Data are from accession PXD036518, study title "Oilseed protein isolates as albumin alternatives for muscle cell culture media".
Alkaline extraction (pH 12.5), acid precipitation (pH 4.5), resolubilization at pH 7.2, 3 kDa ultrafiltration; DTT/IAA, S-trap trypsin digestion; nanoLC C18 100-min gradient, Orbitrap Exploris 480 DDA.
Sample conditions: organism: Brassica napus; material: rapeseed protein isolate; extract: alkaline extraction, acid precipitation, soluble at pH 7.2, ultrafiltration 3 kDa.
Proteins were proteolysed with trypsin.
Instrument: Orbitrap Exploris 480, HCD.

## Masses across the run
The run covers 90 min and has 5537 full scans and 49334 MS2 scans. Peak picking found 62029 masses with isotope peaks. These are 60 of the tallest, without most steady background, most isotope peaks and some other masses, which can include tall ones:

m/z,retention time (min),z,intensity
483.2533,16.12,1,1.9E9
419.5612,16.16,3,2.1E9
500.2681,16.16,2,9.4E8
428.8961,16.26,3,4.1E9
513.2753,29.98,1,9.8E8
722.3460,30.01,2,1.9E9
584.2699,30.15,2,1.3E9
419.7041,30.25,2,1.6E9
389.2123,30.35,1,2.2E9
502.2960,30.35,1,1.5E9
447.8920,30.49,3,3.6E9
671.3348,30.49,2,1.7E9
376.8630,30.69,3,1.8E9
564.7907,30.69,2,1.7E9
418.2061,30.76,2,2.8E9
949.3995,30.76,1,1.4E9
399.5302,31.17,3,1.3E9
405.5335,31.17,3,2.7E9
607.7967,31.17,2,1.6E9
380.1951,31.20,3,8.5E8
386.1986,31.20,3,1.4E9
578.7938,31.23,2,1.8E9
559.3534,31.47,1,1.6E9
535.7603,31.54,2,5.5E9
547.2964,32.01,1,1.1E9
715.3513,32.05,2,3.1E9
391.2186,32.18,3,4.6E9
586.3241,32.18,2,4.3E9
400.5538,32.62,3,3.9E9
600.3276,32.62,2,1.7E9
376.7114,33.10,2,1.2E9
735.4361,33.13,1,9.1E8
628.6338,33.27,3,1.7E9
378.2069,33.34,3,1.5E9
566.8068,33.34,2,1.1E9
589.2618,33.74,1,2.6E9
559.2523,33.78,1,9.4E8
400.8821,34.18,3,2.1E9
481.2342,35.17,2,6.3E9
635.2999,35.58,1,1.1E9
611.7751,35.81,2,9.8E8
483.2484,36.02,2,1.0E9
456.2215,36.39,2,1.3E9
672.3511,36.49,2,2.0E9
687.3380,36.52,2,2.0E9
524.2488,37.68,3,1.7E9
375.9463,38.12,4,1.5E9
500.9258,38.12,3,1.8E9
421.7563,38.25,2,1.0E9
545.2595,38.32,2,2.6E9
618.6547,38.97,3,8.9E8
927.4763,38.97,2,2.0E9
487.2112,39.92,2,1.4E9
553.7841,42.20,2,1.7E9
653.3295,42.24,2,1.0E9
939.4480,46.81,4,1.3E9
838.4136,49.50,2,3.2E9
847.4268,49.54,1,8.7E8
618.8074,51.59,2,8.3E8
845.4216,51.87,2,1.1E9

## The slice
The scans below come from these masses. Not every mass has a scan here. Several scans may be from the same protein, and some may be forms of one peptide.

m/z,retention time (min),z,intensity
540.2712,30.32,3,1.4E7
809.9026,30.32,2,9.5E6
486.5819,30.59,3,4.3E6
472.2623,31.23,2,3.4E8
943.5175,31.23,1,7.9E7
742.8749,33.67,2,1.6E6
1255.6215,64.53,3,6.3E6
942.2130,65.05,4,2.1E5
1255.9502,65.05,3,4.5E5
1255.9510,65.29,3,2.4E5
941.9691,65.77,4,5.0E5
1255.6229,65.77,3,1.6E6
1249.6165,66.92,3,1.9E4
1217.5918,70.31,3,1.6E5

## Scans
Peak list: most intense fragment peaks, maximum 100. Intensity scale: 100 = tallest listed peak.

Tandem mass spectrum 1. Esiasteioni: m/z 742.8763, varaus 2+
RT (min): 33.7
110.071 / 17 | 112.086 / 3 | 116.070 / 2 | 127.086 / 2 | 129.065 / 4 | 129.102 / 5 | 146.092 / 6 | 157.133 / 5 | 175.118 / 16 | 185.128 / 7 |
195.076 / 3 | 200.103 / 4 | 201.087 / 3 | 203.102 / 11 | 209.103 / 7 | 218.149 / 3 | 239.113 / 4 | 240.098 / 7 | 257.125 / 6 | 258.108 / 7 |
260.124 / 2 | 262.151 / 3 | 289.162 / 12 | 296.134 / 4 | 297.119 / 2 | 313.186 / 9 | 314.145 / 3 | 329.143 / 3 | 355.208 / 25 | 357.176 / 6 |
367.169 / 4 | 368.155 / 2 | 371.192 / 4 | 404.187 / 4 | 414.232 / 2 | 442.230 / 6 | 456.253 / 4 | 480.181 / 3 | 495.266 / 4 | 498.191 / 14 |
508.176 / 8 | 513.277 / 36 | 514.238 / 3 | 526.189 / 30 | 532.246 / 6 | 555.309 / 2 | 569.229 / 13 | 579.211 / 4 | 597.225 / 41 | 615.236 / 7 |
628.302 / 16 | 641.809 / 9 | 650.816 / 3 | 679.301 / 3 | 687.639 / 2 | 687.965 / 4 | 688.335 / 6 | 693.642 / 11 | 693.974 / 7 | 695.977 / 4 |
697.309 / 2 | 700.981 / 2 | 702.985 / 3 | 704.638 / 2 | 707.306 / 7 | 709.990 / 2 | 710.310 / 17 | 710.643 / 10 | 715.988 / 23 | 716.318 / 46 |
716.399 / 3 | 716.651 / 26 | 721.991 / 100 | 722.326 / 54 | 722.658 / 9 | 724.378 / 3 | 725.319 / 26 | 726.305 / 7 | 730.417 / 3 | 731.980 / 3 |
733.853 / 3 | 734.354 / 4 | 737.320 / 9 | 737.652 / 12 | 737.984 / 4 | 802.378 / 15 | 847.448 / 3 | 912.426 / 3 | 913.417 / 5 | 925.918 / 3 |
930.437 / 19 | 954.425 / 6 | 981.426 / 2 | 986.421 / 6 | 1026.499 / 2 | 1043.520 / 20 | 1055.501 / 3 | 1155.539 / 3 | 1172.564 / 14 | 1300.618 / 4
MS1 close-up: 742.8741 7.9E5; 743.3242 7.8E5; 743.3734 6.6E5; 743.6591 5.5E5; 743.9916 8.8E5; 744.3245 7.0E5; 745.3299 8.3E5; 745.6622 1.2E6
Peptide candidates:
- LAQELQNK[+27.9949]QDNR 90%
Peaks accounted for: 1043.520 y8, 930.437 y7, 175.118 y1, 802.378 y6, 1172.564 y9, 289.162 y2, 641.809 y10-H2O^2, 313.186 b3, 185.128 b2, 442.230 b4, 532.246 y4, 688.335 y5, 913.417 y7-NH3, 157.133 a2, 404.187 y3, 734.354 p-NH3^2, 1300.618 y10, 650.816 y10^2, 112.086 immonium R-NH3, 514.238 y4-H2O, 1155.539 y9-NH3, 912.426 y7-H2O, 1026.499 y8-NH3, 414.232 a4, 555.309 b5

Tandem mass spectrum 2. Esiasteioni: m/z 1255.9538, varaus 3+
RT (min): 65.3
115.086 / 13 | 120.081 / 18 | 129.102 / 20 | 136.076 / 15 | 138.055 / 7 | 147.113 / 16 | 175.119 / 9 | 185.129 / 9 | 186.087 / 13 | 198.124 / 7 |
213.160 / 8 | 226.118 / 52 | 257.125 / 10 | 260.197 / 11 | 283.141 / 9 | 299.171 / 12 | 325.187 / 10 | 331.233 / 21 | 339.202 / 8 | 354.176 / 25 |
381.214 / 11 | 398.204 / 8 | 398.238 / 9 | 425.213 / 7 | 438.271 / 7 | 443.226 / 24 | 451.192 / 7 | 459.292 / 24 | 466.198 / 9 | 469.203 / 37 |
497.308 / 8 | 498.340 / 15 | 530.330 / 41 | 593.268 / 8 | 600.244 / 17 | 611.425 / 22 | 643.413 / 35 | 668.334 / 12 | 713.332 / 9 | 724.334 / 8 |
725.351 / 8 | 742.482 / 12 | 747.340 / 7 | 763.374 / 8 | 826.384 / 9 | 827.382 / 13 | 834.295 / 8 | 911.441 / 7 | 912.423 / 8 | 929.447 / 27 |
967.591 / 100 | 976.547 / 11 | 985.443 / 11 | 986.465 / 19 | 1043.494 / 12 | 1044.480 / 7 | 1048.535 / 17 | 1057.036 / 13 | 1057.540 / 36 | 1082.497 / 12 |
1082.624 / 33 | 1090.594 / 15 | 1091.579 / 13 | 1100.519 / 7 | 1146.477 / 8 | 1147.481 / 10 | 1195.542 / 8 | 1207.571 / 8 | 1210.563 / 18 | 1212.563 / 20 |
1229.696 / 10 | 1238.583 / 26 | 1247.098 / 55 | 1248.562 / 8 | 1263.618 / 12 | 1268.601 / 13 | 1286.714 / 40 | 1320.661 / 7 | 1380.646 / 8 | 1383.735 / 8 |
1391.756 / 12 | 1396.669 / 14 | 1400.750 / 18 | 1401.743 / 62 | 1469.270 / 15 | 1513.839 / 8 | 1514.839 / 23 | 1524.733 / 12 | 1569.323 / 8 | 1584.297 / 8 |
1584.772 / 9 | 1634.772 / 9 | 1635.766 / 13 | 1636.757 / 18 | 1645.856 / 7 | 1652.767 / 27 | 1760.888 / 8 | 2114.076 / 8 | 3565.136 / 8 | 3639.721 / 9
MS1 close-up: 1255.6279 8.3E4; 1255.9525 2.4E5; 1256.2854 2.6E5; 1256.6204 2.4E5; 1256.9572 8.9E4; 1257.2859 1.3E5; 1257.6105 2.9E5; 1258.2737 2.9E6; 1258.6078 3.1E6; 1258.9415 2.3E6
Peptide candidates:
- LAGSNPQGGFGGPQQQQPQQN[+0.9840]MLN[+0.9840]GFDPQVLAQALK 75%
- LAGSNPQGGFGGPQQQQPQQNMLN[+0.9840]GFDPQVLAQALK picked at isotope +1 20%
Peaks accounted for under the best match: 967.591 y9, 1401.743 y13, 226.118 int. PQ, 530.330 y5, 1286.714 y12, 469.203 int. PQQN[+0.9840], 1057.540 y19^2, 643.413 y6, 1082.624 y10, 929.447 b10, 1652.767 b17, 354.176 int. PQQ, 443.226 b5, 459.292 y4, 1514.839 y14, 331.233 y3, 129.102 y1-H2O, 986.465 b11, 1636.757 b17-NH3 iso1, 120.081 immonium F, 1048.535 y19-H2O^2, 600.244 int. PQQN[+0.9840]M, 147.113 y1, 1396.669 b15, 1635.766 b17-NH3, 186.087 int. QG, 1268.601 b14, 1524.733 b16, 668.334 b7, 742.482 y7, 1043.494 b12, 260.197 y2, 1229.696 y11, 325.187 int. PQV, 257.125 int. QQ, 283.141 int. PQG, 1634.772 b17-H2O, 185.129 b2, 713.332 int. PQQN[+0.9840]ML, 2114.076 y19, 1760.888 y16, 725.351 b8, 912.423 b10-NH3, 1383.735 y13-H2O, 213.160 int. VL, 1645.856 y15, 911.441 b10-H2O, 438.271 int. PQVL, 425.213 b5-H2O, 198.124 int. PQ-CO

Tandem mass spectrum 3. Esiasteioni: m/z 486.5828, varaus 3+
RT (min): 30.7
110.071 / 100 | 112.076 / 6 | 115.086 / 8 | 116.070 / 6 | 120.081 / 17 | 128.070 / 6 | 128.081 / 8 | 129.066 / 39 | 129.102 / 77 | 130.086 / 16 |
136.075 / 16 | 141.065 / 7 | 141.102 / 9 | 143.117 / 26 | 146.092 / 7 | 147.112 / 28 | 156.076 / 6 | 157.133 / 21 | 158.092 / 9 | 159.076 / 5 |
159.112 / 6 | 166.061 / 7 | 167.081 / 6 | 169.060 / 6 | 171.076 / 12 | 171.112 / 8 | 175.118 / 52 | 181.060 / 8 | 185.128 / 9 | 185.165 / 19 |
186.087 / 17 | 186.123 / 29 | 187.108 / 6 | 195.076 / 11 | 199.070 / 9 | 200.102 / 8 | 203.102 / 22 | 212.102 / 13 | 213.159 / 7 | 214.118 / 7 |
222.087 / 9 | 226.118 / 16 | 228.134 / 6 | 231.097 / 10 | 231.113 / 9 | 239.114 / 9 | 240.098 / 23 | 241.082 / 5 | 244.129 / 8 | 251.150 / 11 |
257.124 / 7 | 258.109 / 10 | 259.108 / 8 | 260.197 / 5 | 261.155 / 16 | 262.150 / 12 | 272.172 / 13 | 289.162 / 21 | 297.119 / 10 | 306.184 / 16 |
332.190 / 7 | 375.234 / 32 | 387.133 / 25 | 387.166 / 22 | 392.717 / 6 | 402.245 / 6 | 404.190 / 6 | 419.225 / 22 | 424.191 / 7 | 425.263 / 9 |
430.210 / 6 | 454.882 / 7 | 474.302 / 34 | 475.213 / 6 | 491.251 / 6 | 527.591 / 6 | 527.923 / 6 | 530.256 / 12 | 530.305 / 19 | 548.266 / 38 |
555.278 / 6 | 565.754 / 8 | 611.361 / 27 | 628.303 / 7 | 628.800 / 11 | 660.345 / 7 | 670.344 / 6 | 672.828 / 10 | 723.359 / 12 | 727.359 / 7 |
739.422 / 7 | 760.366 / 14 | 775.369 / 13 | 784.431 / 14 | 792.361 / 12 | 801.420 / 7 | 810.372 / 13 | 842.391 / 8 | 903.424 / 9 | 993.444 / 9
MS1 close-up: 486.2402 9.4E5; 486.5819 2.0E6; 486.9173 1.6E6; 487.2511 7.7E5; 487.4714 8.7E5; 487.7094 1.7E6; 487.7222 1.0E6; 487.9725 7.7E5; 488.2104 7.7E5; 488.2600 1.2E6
Relative to scan 1, the neutral mass is about 27.01 Da lighter. The peaks in common include that scan's b2, y1, y2 and y3. Moved by the same mass: that scan's y6 to 775.369, y7 to 903.424.
Peptide candidates:
- LAQELQN[+0.9840]KQDNR 80%
- other 20%
Peaks accounted for: 175.118 y1, 387.166 y3-NH3, 157.133 a2, 289.162 y2, 775.369 y6, 628.800 y10-NH3^2, 672.828 y11^2, 158.092 y1-NH3, 185.128 b2, 903.424 y7, 660.345 y5, 628.303 y10-H2O^2, 404.190 y3

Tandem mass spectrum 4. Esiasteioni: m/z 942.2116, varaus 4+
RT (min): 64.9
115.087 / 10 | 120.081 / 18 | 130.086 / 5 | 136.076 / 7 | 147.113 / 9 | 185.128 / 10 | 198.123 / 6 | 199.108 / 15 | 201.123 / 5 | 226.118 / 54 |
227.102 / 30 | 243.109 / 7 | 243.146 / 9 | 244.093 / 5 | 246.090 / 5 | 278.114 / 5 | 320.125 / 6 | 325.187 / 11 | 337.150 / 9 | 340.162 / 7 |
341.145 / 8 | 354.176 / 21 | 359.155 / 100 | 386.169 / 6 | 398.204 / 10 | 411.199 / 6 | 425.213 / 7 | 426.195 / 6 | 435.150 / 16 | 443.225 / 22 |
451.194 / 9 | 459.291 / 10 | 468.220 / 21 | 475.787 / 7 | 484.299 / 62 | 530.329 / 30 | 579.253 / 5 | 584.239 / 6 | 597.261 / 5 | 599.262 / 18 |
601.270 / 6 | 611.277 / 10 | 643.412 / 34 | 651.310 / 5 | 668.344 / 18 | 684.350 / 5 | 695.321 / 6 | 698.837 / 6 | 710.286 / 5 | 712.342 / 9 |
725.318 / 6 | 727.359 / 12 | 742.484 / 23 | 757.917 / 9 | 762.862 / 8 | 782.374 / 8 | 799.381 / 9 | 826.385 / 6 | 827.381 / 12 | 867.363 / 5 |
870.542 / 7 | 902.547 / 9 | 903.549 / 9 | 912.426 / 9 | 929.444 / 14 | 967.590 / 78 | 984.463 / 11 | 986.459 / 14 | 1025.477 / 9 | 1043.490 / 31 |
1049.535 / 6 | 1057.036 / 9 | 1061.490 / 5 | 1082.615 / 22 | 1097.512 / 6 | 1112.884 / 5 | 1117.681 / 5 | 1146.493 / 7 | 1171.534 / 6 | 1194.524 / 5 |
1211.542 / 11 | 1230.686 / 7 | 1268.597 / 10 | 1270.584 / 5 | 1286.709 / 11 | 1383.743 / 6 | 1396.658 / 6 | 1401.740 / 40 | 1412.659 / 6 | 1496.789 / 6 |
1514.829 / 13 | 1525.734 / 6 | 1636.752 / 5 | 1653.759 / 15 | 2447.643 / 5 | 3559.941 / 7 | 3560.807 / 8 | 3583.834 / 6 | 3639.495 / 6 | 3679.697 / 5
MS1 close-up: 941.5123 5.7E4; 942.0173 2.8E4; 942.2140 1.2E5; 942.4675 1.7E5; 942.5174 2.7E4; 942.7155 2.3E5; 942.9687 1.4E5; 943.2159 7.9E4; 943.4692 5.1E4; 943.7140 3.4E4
Peptide candidates:
- LAGSNPQGGFGGPQQQQ[+0.9840]PQQNMLN[+0.9840]GFDPQVLAQALK 80%
- LAGSNPQGGFGGPQQQ[+0.9840]QPQQNMLN[+0.9840]GFDPQVLAQALK 10%
- LAGSNPQGGFGGPQQQQPQQNMLN[+0.9840]GFDPQVLAQALK picked at isotope +1 5%
Peaks accounted for under the best match: 967.590 y9, 484.299 y9^2, 226.118 int. PQ, 1401.740 y13, 643.412 y6, 1043.490 b12, 227.102 int. Q[+0.9840]P, 530.329 y5, 742.484 y7, 1082.615 y10, 443.225 b5, 468.220 int. PQQN, 354.176 int. PQQ, 599.262 int. PQQNM, 668.344 b7, 120.081 immonium F, 435.150 int. N[+0.9840]GFD, 199.108 int. Q[+0.9840]P-CO, 1653.759 b17, 929.444 b10, 986.459 b11, 1514.829 y14, 325.187 int. PQV, 1286.709 y12, 1268.597 b14, 185.128 b2, 459.291 y4, 611.277 int. PQQQQ[+0.9840], 147.113 y1, 757.917 y14^2, 1057.036 y19^2, 712.342 int. PQQNML, 1025.477 b12-H2O, 912.426 b10-NH3, 341.145 int. DPQ, 782.374 b9, 243.109 int. QN, 340.162 int. NPQ, 870.542 y8, 425.213 b5-H2O, 475.787 y9-NH3^2, 1396.658 b15, 1496.789 y14-H2O, 386.169 int. QQQ[+0.9840], 198.123 int. PQ-CO, 411.199 int. GPQQ, 1383.743 y13-H2O, 320.125 int. N[+0.9840]GF, 426.195 b5-NH3, 651.310 b7-NH3, 130.086 y1-NH3, 1636.752 b17-NH3, 246.090 int. NM

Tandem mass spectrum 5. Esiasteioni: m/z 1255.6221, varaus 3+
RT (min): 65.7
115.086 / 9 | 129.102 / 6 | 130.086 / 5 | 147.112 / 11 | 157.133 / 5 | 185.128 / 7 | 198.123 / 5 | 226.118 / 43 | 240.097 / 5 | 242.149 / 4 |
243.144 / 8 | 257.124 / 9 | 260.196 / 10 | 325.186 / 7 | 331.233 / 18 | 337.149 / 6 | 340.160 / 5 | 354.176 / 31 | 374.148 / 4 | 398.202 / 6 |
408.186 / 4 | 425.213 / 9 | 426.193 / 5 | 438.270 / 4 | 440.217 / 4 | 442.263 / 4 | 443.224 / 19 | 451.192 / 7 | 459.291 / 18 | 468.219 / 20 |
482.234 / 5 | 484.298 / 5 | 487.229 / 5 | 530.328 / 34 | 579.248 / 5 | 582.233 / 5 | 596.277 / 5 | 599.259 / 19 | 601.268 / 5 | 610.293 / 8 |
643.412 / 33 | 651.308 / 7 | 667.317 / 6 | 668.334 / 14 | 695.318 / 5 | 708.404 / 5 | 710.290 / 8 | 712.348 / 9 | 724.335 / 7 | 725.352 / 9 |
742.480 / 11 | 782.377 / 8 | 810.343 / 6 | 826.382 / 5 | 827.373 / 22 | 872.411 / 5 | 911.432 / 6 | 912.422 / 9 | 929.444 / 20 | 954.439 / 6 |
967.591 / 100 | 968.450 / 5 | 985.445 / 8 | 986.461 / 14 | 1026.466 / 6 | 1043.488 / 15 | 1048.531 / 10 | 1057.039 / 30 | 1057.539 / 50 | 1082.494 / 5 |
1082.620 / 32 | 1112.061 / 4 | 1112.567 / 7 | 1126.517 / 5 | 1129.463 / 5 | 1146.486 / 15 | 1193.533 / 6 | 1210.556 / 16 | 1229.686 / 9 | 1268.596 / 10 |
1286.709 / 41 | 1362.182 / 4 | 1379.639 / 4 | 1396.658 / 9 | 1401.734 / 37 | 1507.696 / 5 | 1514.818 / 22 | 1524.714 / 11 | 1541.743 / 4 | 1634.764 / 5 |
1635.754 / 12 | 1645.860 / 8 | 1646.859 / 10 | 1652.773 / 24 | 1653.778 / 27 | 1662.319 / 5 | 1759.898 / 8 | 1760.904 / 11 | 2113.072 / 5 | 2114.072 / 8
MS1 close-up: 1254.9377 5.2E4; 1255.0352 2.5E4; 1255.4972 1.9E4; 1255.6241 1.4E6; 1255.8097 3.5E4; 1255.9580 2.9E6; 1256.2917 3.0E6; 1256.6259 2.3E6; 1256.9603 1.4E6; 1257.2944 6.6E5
Peptide candidates:
- LAGSNPQGGFGGPQQQQPQQNMLN[+0.9840]GFDPQVLAQALK 99%
Peaks accounted for: 967.591 y9, 1057.539 y19^2 iso1, 226.118 int. PQ, 1286.709 y12, 1401.734 y13, 530.328 y5, 643.412 y6, 1082.620 y10, 354.176 int. PQQ, 1057.039 y19^2, 1653.778 b17 iso1, 1652.773 b17, 1514.818 y14, 468.219 int. PQQN, 929.444 b10, 443.224 b5, 599.259 int. PQQNM, 331.233 y3, 459.291 y4, 1043.488 b12, 986.461 b11, 668.334 b7, 1635.754 b17-NH3, 147.112 y1, 742.480 y7, 1760.904 y16 iso1, 1524.714 b16, 260.196 y2, 1048.531 y19-NH3^2, 1646.859 y15 iso1, 1268.596 b14, 1396.658 b15, 912.422 b10-NH3, 725.352 b8, 257.124 int. QQ, 425.213 b5-H2O, 1229.686 y11, 1759.898 y16, 2114.072 y19 iso1, 610.293 int. PQQQQ, 1645.860 y15, 782.377 b9, 325.186 int. PQV, 1112.567 y20-H2O^2 iso1, 651.308 b7-NH3, 185.128 b2, 129.102 y1-H2O, 1026.466 b12-NH3, 911.432 b10-H2O, 426.193 b5-NH3, 130.086 y1-NH3, 340.160 int. NPQ, 1507.696 b16-NH3, 968.450 b11-H2O, 487.229 int. QNML, 482.234 int. PQQQ, 2113.072 y19, 198.123 int. PQ-CO, 1634.764 b17-H2O, 484.298 y9^2, 157.133 a2, 374.148 int. QNM, 1112.061 y20-H2O^2, 438.270 int. PQVL, 1379.639 b15-NH3, 442.263 y4-NH3, 242.149 b3

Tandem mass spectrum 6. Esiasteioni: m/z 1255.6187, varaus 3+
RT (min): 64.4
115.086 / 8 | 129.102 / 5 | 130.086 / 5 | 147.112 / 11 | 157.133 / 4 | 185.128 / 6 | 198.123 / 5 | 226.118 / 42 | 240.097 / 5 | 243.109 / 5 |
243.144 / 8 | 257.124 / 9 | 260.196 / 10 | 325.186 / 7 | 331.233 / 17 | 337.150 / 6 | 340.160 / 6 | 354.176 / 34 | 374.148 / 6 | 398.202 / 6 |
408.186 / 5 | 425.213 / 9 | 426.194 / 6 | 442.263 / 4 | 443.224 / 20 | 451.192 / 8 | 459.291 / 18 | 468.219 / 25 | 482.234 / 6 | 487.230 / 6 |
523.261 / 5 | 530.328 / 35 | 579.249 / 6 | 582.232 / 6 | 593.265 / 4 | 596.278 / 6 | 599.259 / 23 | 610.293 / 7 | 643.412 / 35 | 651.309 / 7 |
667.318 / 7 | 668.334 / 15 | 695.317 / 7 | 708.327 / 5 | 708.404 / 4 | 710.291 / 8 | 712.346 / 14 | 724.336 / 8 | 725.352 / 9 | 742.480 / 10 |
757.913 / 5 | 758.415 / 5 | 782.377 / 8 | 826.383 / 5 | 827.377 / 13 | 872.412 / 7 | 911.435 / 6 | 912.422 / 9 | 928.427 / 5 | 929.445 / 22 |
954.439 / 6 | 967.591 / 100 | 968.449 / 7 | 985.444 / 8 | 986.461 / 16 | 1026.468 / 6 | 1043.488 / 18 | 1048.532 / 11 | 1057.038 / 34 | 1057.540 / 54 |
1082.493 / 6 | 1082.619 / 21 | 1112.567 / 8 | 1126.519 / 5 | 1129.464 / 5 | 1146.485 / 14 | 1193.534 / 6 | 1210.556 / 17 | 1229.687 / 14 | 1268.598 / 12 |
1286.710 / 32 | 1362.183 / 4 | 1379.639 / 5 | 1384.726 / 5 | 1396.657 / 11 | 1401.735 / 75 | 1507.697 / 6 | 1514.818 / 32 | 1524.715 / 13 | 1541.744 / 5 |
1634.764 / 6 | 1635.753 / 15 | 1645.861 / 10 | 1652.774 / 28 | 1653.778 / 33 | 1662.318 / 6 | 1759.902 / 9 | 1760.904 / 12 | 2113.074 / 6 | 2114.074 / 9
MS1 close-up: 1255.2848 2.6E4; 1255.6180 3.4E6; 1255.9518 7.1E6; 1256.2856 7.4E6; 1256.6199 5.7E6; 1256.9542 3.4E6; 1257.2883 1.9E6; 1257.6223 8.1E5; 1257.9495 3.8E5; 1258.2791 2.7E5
Same precursor as scan 5. Shared peaks include scan 5's y11, y12, y13, y14, y15, y16, y19 and y19^2.
Peptide candidates:
- LAGSNPQGGFGGPQQQQPQQNMLN[+0.9840]GFDPQVLAQALK 99%
Peaks accounted for: 967.591 y9, 1401.735 y13, 1057.540 y19^2 iso1, 226.118 int. PQ, 643.412 y6, 530.328 y5, 1057.038 y19^2, 354.176 int. PQQ, 1653.778 b17 iso1, 1514.818 y14, 1286.710 y12, 1652.774 b17, 468.219 int. PQQN, 599.259 int. PQQNM, 929.445 b10, 1082.619 y10, 443.224 b5, 459.291 y4, 1043.488 b12, 331.233 y3, 986.461 b11, 668.334 b7, 1635.753 b17-NH3, 1229.687 y11, 712.346 int. PQQNML, 1524.715 b16, 1760.904 y16 iso1, 1268.598 b14, 1048.532 y19-NH3^2, 147.112 y1, 1396.657 b15, 742.480 y7, 260.196 y2, 1645.861 y15, 725.352 b8, 912.422 b10-NH3, 425.213 b5-H2O, 2114.074 y19 iso1, 1759.902 y16, 257.124 int. QQ, 782.377 b9, 325.186 int. PQV, 610.293 int. PQQQQ, 651.309 b7-NH3, 968.449 b11-H2O, 487.230 int. QNML, 185.128 b2, 340.160 int. NPQ, 911.435 b10-H2O, 374.148 int. QNM, 1026.468 b12-NH3, 1634.764 b17-H2O, 426.194 b5-NH3, 1507.697 b16-NH3, 482.234 int. PQQQ, 2113.074 y19, 243.109 int. QN, 198.123 int. PQ-CO, 129.102 y1-H2O, 1379.639 b15-NH3, 708.327 b8-NH3, 130.086 y1-NH3, 758.415 y14^2 iso1, 757.913 y14^2, 157.133 a2, 442.263 y4-NH3

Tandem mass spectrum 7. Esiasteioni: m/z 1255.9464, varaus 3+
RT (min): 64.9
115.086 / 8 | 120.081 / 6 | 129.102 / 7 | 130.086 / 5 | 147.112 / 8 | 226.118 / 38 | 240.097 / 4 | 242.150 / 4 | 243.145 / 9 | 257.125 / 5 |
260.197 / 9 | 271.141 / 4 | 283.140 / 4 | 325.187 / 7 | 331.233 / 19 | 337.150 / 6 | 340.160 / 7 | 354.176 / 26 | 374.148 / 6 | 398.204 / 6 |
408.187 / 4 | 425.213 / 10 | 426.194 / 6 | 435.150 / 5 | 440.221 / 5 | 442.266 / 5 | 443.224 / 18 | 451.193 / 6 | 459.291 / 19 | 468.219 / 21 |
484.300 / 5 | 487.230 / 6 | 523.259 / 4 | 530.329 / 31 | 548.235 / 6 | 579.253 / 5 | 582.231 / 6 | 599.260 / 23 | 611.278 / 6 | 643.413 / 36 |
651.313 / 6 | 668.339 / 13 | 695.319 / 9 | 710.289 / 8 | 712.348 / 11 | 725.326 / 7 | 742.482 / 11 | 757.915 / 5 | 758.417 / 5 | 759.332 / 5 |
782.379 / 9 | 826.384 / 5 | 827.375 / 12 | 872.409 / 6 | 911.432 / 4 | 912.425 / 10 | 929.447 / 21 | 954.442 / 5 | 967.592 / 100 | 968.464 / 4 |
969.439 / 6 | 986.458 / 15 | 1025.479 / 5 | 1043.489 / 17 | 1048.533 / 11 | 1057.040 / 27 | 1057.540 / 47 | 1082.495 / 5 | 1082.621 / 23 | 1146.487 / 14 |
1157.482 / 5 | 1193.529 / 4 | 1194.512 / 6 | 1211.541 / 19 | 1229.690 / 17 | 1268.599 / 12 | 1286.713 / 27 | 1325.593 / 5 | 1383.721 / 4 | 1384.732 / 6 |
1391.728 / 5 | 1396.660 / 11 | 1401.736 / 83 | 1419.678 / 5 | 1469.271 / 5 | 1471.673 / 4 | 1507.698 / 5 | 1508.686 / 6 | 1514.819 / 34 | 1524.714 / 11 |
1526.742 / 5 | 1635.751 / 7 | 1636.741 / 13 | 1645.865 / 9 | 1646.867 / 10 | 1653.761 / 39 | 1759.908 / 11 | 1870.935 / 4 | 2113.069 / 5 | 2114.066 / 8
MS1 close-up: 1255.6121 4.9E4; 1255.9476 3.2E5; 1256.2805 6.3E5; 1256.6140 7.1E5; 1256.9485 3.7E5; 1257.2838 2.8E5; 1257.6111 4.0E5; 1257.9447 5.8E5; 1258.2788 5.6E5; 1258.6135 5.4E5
Against scan 5, this peptide measures about 0.97 Da heavier. The peaks in common include scan 5's y11, y12, y13, y14, y15, y16, y19 and y19^2. Shifted by that mass: scan 5's b17 to 1653.761.
Peptide candidates:
- LAGSNPQGGFGGPQQQQ[+0.9840]PQQNMLN[+0.9840]GFDPQVLAQALK 85%
- LAGSNPQGGFGGPQQQ[+0.9840]QPQQNMLN[+0.9840]GFDPQVLAQALK 10%
Peaks accounted for under the best match: 967.592 y9, 1401.736 y13, 1057.540 y19^2 iso1, 1653.761 b17, 226.118 int. PQ, 643.413 y6, 1514.819 y14, 530.329 y5, 1286.713 y12, 1057.040 y19^2, 354.176 int. PQQ, 599.260 int. PQQNM, 1082.621 y10, 929.447 b10, 468.219 int. PQQN, 459.291 y4, 331.233 y3, 443.224 b5, 1043.489 b12, 1229.690 y11, 1636.741 b17-NH3, 668.339 b7, 1268.599 b14, 742.482 y7, 1048.533 y19-NH3^2, 712.348 int. PQQNML, 1524.714 b16, 1759.908 y16, 1396.660 b15, 912.425 b10-NH3, 1646.867 y15 iso1, 425.213 b5-H2O, 260.197 y2, 782.379 b9, 1645.865 y15, 147.112 y1, 2114.066 y19 iso1, 325.187 int. PQV, 340.160 int. NPQ, 1635.751 b17-H2O, 129.102 y1-H2O, 426.194 b5-NH3, 969.439 b11-NH3, 611.278 int. PQQQQ[+0.9840], 374.148 int. QNM, 487.230 int. QNML, 651.313 b7-NH3, 1384.732 y13-H2O iso1, 120.081 immonium F, 442.266 y4-NH3, 2113.069 y19, 1507.698 b16-NH3, 758.417 y14^2 iso1, 130.086 y1-NH3, 1025.479 b12-H2O, 257.125 int. QQ, 435.150 int. N[+0.9840]GFD, 757.915 y14^2, 484.300 y9^2, 911.432 b10-H2O, 271.141 int. AQA, 242.150 b3, 1870.935 y17-NH3, 283.140 int. PQG, 1383.721 y13-H2O, 968.464 b11-H2O

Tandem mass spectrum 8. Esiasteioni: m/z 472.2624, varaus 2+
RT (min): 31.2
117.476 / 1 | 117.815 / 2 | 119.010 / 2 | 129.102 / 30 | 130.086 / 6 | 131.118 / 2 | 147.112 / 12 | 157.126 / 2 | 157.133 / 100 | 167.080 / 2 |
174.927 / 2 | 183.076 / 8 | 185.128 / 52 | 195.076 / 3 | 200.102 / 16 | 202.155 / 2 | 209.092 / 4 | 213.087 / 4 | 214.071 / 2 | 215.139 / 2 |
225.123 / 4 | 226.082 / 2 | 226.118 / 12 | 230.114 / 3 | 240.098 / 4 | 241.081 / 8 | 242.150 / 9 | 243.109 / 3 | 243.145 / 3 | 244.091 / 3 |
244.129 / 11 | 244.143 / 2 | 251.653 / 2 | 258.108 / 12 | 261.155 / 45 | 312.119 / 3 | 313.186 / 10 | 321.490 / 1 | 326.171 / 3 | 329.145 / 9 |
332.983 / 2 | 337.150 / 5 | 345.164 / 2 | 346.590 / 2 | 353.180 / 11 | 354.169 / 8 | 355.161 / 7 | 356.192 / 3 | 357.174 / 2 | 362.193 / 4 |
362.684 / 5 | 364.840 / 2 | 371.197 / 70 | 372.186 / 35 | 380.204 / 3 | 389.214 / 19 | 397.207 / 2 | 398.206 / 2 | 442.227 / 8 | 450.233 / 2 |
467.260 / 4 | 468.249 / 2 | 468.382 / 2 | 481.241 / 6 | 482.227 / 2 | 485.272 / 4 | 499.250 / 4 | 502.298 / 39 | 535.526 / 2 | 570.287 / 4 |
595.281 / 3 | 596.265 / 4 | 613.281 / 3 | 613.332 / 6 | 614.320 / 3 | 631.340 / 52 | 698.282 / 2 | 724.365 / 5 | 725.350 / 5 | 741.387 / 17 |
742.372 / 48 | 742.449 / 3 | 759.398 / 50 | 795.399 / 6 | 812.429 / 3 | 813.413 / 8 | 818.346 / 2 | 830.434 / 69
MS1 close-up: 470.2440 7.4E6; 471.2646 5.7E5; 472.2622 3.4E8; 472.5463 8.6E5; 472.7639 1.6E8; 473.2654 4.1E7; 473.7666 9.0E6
Relative to scan 1, this peptide measures about 541.23 Da lighter. Shared peaks include scan 1's b2, b3 and b4. Moved by the same mass: that scan's y5 to 147.112 (y1 here), y6 to 261.155 (y2 here), y7 to 389.214 (y3 here), y8 to 502.298 (y4 here), y9 to 631.340 (y5 here).
Peptide candidates:
- LAQELQNK 99%
Peaks accounted for: 157.133 a2, 371.197 y6-H2O^2, 830.434 y7, 631.340 y5, 185.128 b2, 759.398 y6, 742.372 y6-NH3, 261.155 y2, 502.298 y4, 372.186 y3-NH3, 129.102 y1-H2O, 389.214 y3, 741.387 y6-H2O, 200.102 int. AQ, 258.108 int. QE, 147.112 y1, 244.129 y2-NH3, 313.186 b3, 329.145 int. AQE, 242.150 int. LQ, 442.227 b4, 813.413 y7-NH3, 130.086 y1-NH3, 613.332 y5-H2O, 499.250 int. QELQ, 485.272 y4-NH3, 240.098 int. QE-H2O, 230.114 int. QE-CO, 243.109 int. QN, 243.145 y2-H2O, 356.192 int. LQN, 812.429 y7-H2O, 380.204 y6^2, 251.653 y4^2

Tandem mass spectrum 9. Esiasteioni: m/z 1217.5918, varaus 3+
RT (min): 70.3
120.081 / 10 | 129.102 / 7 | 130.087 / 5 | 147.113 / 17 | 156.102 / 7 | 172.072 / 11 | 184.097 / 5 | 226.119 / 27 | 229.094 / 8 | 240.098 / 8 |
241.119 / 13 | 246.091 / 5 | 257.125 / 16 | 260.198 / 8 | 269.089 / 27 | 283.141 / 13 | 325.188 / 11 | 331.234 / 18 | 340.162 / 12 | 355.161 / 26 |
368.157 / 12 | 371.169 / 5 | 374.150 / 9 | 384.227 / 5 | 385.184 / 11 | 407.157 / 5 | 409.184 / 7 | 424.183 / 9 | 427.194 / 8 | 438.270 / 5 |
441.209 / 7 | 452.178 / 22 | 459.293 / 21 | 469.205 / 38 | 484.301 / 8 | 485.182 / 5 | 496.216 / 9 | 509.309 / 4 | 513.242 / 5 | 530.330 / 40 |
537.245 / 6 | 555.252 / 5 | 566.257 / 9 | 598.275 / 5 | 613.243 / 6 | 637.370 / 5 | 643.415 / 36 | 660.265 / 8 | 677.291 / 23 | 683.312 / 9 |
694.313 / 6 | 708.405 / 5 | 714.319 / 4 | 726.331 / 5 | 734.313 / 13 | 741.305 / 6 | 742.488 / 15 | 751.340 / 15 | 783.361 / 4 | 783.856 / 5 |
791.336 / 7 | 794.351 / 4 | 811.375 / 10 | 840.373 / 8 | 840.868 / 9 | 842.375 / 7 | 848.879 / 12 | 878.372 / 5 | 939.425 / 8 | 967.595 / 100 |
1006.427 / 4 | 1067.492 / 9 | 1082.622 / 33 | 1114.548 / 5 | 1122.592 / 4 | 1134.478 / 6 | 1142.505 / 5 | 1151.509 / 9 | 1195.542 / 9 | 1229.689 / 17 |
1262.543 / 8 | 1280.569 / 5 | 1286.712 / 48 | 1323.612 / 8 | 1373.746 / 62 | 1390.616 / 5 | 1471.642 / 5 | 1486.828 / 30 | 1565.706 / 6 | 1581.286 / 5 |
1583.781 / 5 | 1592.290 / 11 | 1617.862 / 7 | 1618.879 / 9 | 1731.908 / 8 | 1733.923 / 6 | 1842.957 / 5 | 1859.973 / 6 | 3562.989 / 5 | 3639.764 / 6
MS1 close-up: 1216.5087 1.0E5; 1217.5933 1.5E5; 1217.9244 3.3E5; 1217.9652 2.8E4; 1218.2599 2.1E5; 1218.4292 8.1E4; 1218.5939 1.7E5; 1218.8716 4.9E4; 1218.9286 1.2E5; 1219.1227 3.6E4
Compared with scan 6, the neutral mass is about 114.08 Da lighter. Recurring here: that scan's y4, y5, y6, y7, y9, y10, y11 and y12.
Peptide candidates:
- AGSNPQGGFGGPQQQQPQQNMLNGFDPQVLAQALK 90%
Peaks accounted for: 967.595 y9, 1286.712 y12, 530.330 y5, 643.415 y6, 1082.622 y10, 459.293 y4, 331.234 y3, 1229.689 y11, 147.113 y1, 742.488 y7, 283.141 int. PQG, 340.162 int. NPQ, 325.188 int. PQV, 385.184 int. QQQ, 120.081 immonium F, 374.150 int. QNM, 427.194 b5, 260.198 y2, 484.301 y9^2, 409.184 b5-H2O, 129.102 y1-H2O, 537.245 b6-H2O, 555.252 b6, 513.242 int. QQQQ, 438.270 int. PQVL, 384.227 int. LAQA, 130.087 y1-NH3, 637.370 int. PQVLAQ, 371.169 int. QQN, 509.309 int. PQVLA

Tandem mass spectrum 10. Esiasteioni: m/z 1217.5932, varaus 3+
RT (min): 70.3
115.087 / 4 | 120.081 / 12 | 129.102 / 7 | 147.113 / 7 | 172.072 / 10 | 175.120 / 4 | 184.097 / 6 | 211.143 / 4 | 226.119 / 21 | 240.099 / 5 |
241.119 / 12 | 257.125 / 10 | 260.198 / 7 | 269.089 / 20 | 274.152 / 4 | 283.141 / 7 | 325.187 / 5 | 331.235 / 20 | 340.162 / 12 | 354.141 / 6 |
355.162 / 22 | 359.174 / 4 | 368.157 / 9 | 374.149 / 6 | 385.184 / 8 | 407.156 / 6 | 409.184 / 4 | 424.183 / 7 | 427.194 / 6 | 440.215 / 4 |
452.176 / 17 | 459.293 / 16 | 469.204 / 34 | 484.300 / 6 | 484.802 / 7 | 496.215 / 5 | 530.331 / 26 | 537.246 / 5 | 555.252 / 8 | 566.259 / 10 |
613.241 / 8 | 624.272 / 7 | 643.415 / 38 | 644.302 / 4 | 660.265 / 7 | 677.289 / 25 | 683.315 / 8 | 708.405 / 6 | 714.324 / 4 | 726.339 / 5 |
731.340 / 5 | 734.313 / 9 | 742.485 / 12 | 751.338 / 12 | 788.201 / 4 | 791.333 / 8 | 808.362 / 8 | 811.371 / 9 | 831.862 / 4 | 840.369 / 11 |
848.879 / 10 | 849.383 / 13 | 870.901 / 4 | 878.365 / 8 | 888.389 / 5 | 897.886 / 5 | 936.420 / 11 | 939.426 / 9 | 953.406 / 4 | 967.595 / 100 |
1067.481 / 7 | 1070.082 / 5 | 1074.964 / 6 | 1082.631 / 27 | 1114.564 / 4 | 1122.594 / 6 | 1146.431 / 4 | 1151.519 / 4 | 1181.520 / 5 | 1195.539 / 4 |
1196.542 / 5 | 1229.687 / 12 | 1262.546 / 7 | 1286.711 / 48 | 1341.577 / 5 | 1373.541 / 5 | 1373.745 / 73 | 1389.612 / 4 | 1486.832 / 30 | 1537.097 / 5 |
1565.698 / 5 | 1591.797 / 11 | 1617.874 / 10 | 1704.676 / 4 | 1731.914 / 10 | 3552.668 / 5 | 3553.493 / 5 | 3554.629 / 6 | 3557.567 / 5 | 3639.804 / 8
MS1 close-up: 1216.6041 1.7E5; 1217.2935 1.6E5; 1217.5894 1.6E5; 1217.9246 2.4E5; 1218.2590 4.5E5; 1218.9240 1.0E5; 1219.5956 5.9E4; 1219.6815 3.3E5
The same precursor as scan 9 and at about the same time. The peaks in common include that scan's y5, y6, y7, y9, y9^2, y10, y11 and y12.
Peptide candidates:
- AGSNPQGGFGGPQQQQPQQNMLNGFDPQVLAQALK 90%
Peaks accounted for: 967.595 y9, 1286.711 y12, 643.415 y6, 1082.631 y10, 530.331 y5, 331.235 y3, 459.293 y4, 120.081 immonium F, 742.485 y7, 340.162 int. NPQ, 1229.687 y11, 385.184 int. QQQ, 555.252 b6, 283.141 int. PQG, 260.198 y2, 129.102 y1-H2O, 147.113 y1, 484.802 y9^2 iso1, 427.194 b5, 484.300 y9^2, 374.149 int. QNM, 325.187 int. PQV, 537.246 b6-H2O, 409.184 b5-H2O, 440.215 int. DPQV, 359.174 int. NML

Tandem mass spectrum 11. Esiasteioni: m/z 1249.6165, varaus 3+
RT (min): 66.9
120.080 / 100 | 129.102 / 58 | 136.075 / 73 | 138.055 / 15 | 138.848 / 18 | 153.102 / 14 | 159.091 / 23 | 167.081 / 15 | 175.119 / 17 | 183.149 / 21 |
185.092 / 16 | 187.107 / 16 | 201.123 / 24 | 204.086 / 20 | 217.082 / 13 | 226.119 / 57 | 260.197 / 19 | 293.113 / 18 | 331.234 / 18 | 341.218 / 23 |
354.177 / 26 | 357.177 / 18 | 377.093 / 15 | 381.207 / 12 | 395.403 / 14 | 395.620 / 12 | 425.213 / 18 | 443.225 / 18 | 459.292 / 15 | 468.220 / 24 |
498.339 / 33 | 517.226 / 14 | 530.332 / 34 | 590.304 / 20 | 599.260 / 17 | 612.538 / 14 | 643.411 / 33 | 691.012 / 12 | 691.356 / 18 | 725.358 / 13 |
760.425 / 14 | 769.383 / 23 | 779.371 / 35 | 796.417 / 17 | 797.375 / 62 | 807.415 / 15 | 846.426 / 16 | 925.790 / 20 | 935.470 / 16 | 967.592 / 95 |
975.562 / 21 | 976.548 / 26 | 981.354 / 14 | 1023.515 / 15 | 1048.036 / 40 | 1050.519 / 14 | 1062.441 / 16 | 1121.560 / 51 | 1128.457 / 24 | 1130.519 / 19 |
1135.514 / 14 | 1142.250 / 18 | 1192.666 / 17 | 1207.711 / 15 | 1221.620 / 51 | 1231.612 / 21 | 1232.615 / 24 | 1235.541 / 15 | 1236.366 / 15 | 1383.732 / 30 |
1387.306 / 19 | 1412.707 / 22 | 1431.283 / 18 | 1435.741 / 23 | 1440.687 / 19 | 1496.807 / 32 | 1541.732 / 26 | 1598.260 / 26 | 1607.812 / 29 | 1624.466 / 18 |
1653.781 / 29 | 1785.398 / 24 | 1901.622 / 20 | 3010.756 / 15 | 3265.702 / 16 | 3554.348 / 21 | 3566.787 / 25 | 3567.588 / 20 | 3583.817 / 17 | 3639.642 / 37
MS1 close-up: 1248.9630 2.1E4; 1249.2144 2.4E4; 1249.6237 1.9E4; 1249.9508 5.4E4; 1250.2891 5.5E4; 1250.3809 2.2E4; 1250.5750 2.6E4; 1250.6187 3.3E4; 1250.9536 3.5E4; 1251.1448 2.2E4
Peptide candidates:
- LAGSNPQGGFGGPQQQQPQQNMLN[-17.0265]GFDPQVLAQALK 35%
- other 65%
Peaks accounted for: 120.080 immonium F, 967.592 y9, 129.102 y1-H2O, 1048.036 y19^2, 530.332 y5, 643.411 y6, 1496.807 y14, 1383.732 y13, 354.177 int. PQQ, 468.220 int. PQQN, 341.218 int. QVL, 1231.612 y22-NH3^2, 260.197 y2, 331.234 y3, 443.225 b5, 425.213 b5-H2O, 599.260 int. PQQNM, 935.470 y17^2, 459.292 y4, 725.358 b8

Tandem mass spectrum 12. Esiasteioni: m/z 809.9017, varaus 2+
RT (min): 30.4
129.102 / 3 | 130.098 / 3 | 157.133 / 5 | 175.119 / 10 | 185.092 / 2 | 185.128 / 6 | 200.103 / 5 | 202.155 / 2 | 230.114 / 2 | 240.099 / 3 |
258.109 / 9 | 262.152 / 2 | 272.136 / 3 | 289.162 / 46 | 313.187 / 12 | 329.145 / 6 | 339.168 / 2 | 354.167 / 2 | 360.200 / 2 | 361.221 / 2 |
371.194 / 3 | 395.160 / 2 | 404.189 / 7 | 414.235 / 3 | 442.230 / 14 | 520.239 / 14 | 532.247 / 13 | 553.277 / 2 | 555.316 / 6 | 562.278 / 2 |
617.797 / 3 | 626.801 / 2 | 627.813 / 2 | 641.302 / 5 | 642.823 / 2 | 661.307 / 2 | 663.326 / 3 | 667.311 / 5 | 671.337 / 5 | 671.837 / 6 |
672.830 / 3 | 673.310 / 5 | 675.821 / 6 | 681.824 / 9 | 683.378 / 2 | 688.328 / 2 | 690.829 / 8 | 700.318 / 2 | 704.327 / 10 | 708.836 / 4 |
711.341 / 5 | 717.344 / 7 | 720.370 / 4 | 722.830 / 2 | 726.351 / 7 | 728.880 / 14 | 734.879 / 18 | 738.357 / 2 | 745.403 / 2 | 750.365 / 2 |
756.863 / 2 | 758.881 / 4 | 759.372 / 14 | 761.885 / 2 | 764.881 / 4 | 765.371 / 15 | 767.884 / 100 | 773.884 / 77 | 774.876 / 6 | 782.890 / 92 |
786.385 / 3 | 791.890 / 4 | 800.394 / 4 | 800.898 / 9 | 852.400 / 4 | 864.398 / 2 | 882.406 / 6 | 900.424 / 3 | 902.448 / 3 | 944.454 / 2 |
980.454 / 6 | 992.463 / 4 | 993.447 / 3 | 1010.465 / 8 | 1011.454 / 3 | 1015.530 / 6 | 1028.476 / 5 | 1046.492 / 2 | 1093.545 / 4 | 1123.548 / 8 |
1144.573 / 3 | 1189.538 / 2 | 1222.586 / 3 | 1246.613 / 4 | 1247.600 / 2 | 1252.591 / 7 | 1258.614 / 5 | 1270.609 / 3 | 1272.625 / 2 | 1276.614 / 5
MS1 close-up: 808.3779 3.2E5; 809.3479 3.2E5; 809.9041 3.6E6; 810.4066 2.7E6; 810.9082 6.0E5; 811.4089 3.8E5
Against scan 1, the neutral mass is about 134.05 Da heavier. Shared peaks include scan 1's b2, b3, b4, b5, y1, y2, y3 and y4.
Peptide candidates:
- LAQELQNK[+162.0528]QDNR 90%
Peaks accounted for: 289.162 y2, 442.230 b4, 532.247 y4, 313.187 b3, 175.119 y1, 800.898 p-H2O^2, 404.189 y3, 185.128 b2, 555.316 b5, 157.133 a2, 708.836 y10-H2O^2, 272.136 y2-NH3, 414.235 a4, 683.378 b6, 1046.492 y7-H2O

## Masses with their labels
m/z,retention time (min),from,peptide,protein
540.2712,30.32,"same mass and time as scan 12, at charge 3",LAQELQNK[+162.0528]QDNR,11S globulin (A0A078FMU9)
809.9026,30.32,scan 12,LAQELQNK[+162.0528]QDNR,11S globulin (A0A078FMU9)
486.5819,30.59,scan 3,LAQELQN[+0.9840]KQDNR (uncertain),"11S globulin (A0A078FMU9), if the peptide is right"
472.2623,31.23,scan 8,LAQELQNK,11S globulin (A0A078FMU9)
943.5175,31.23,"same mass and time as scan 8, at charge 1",LAQELQNK,11S globulin (A0A078FMU9)
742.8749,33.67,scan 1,LAQELQNK[+27.9949]QDNR,11S globulin (A0A078FMU9)
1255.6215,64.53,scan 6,LAGSNPQGGFGGPQQQQPQQNMLN[+0.9840]GFDPQVLAQALK,11S globulin (A0A078FMU9)
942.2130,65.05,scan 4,LAGSNPQGGFGGPQQQQ[+0.9840]PQQNMLN[+0.9840]GFDPQVLAQALK (modification uncertain),11S globulin (A0A078FMU9)
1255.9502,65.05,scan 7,LAGSNPQGGFGGPQQQQ[+0.9840]PQQNMLN[+0.9840]GFDPQVLAQALK (site uncertain),11S globulin (A0A078FMU9)
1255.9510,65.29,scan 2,LAGSNPQGGFGGPQQQQPQQN[+0.9840]MLN[+0.9840]GFDPQVLAQALK (uncertain),11S globulin (A0A078FMU9)
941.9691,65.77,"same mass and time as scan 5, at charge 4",LAGSNPQGGFGGPQQQQPQQNMLN[+0.9840]GFDPQVLAQALK,11S globulin (A0A078FMU9)
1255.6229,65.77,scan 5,LAGSNPQGGFGGPQQQQPQQNMLN[+0.9840]GFDPQVLAQALK,11S globulin (A0A078FMU9)
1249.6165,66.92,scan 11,LAGSNPQGGFGGPQQQQPQQNMLN[-17.0265]GFDPQVLAQALK (only a guess),"11S globulin (A0A078FMU9), if the peptide is right"
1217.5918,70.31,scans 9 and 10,AGSNPQGGFGGPQQQQPQQNMLNGFDPQVLAQALK,11S globulin (A0A078FMU9)

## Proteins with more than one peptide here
- Scans 1, 2, 4, 5, 6, 7, 8, 9, 10 and 12: 4 peptides of 11S globulin (BnaA08g13680D, A0A078FMU9). These scans cover residues 214-249 and 254-265 of its 493 residues. Scans 3 and 11 may belong here too.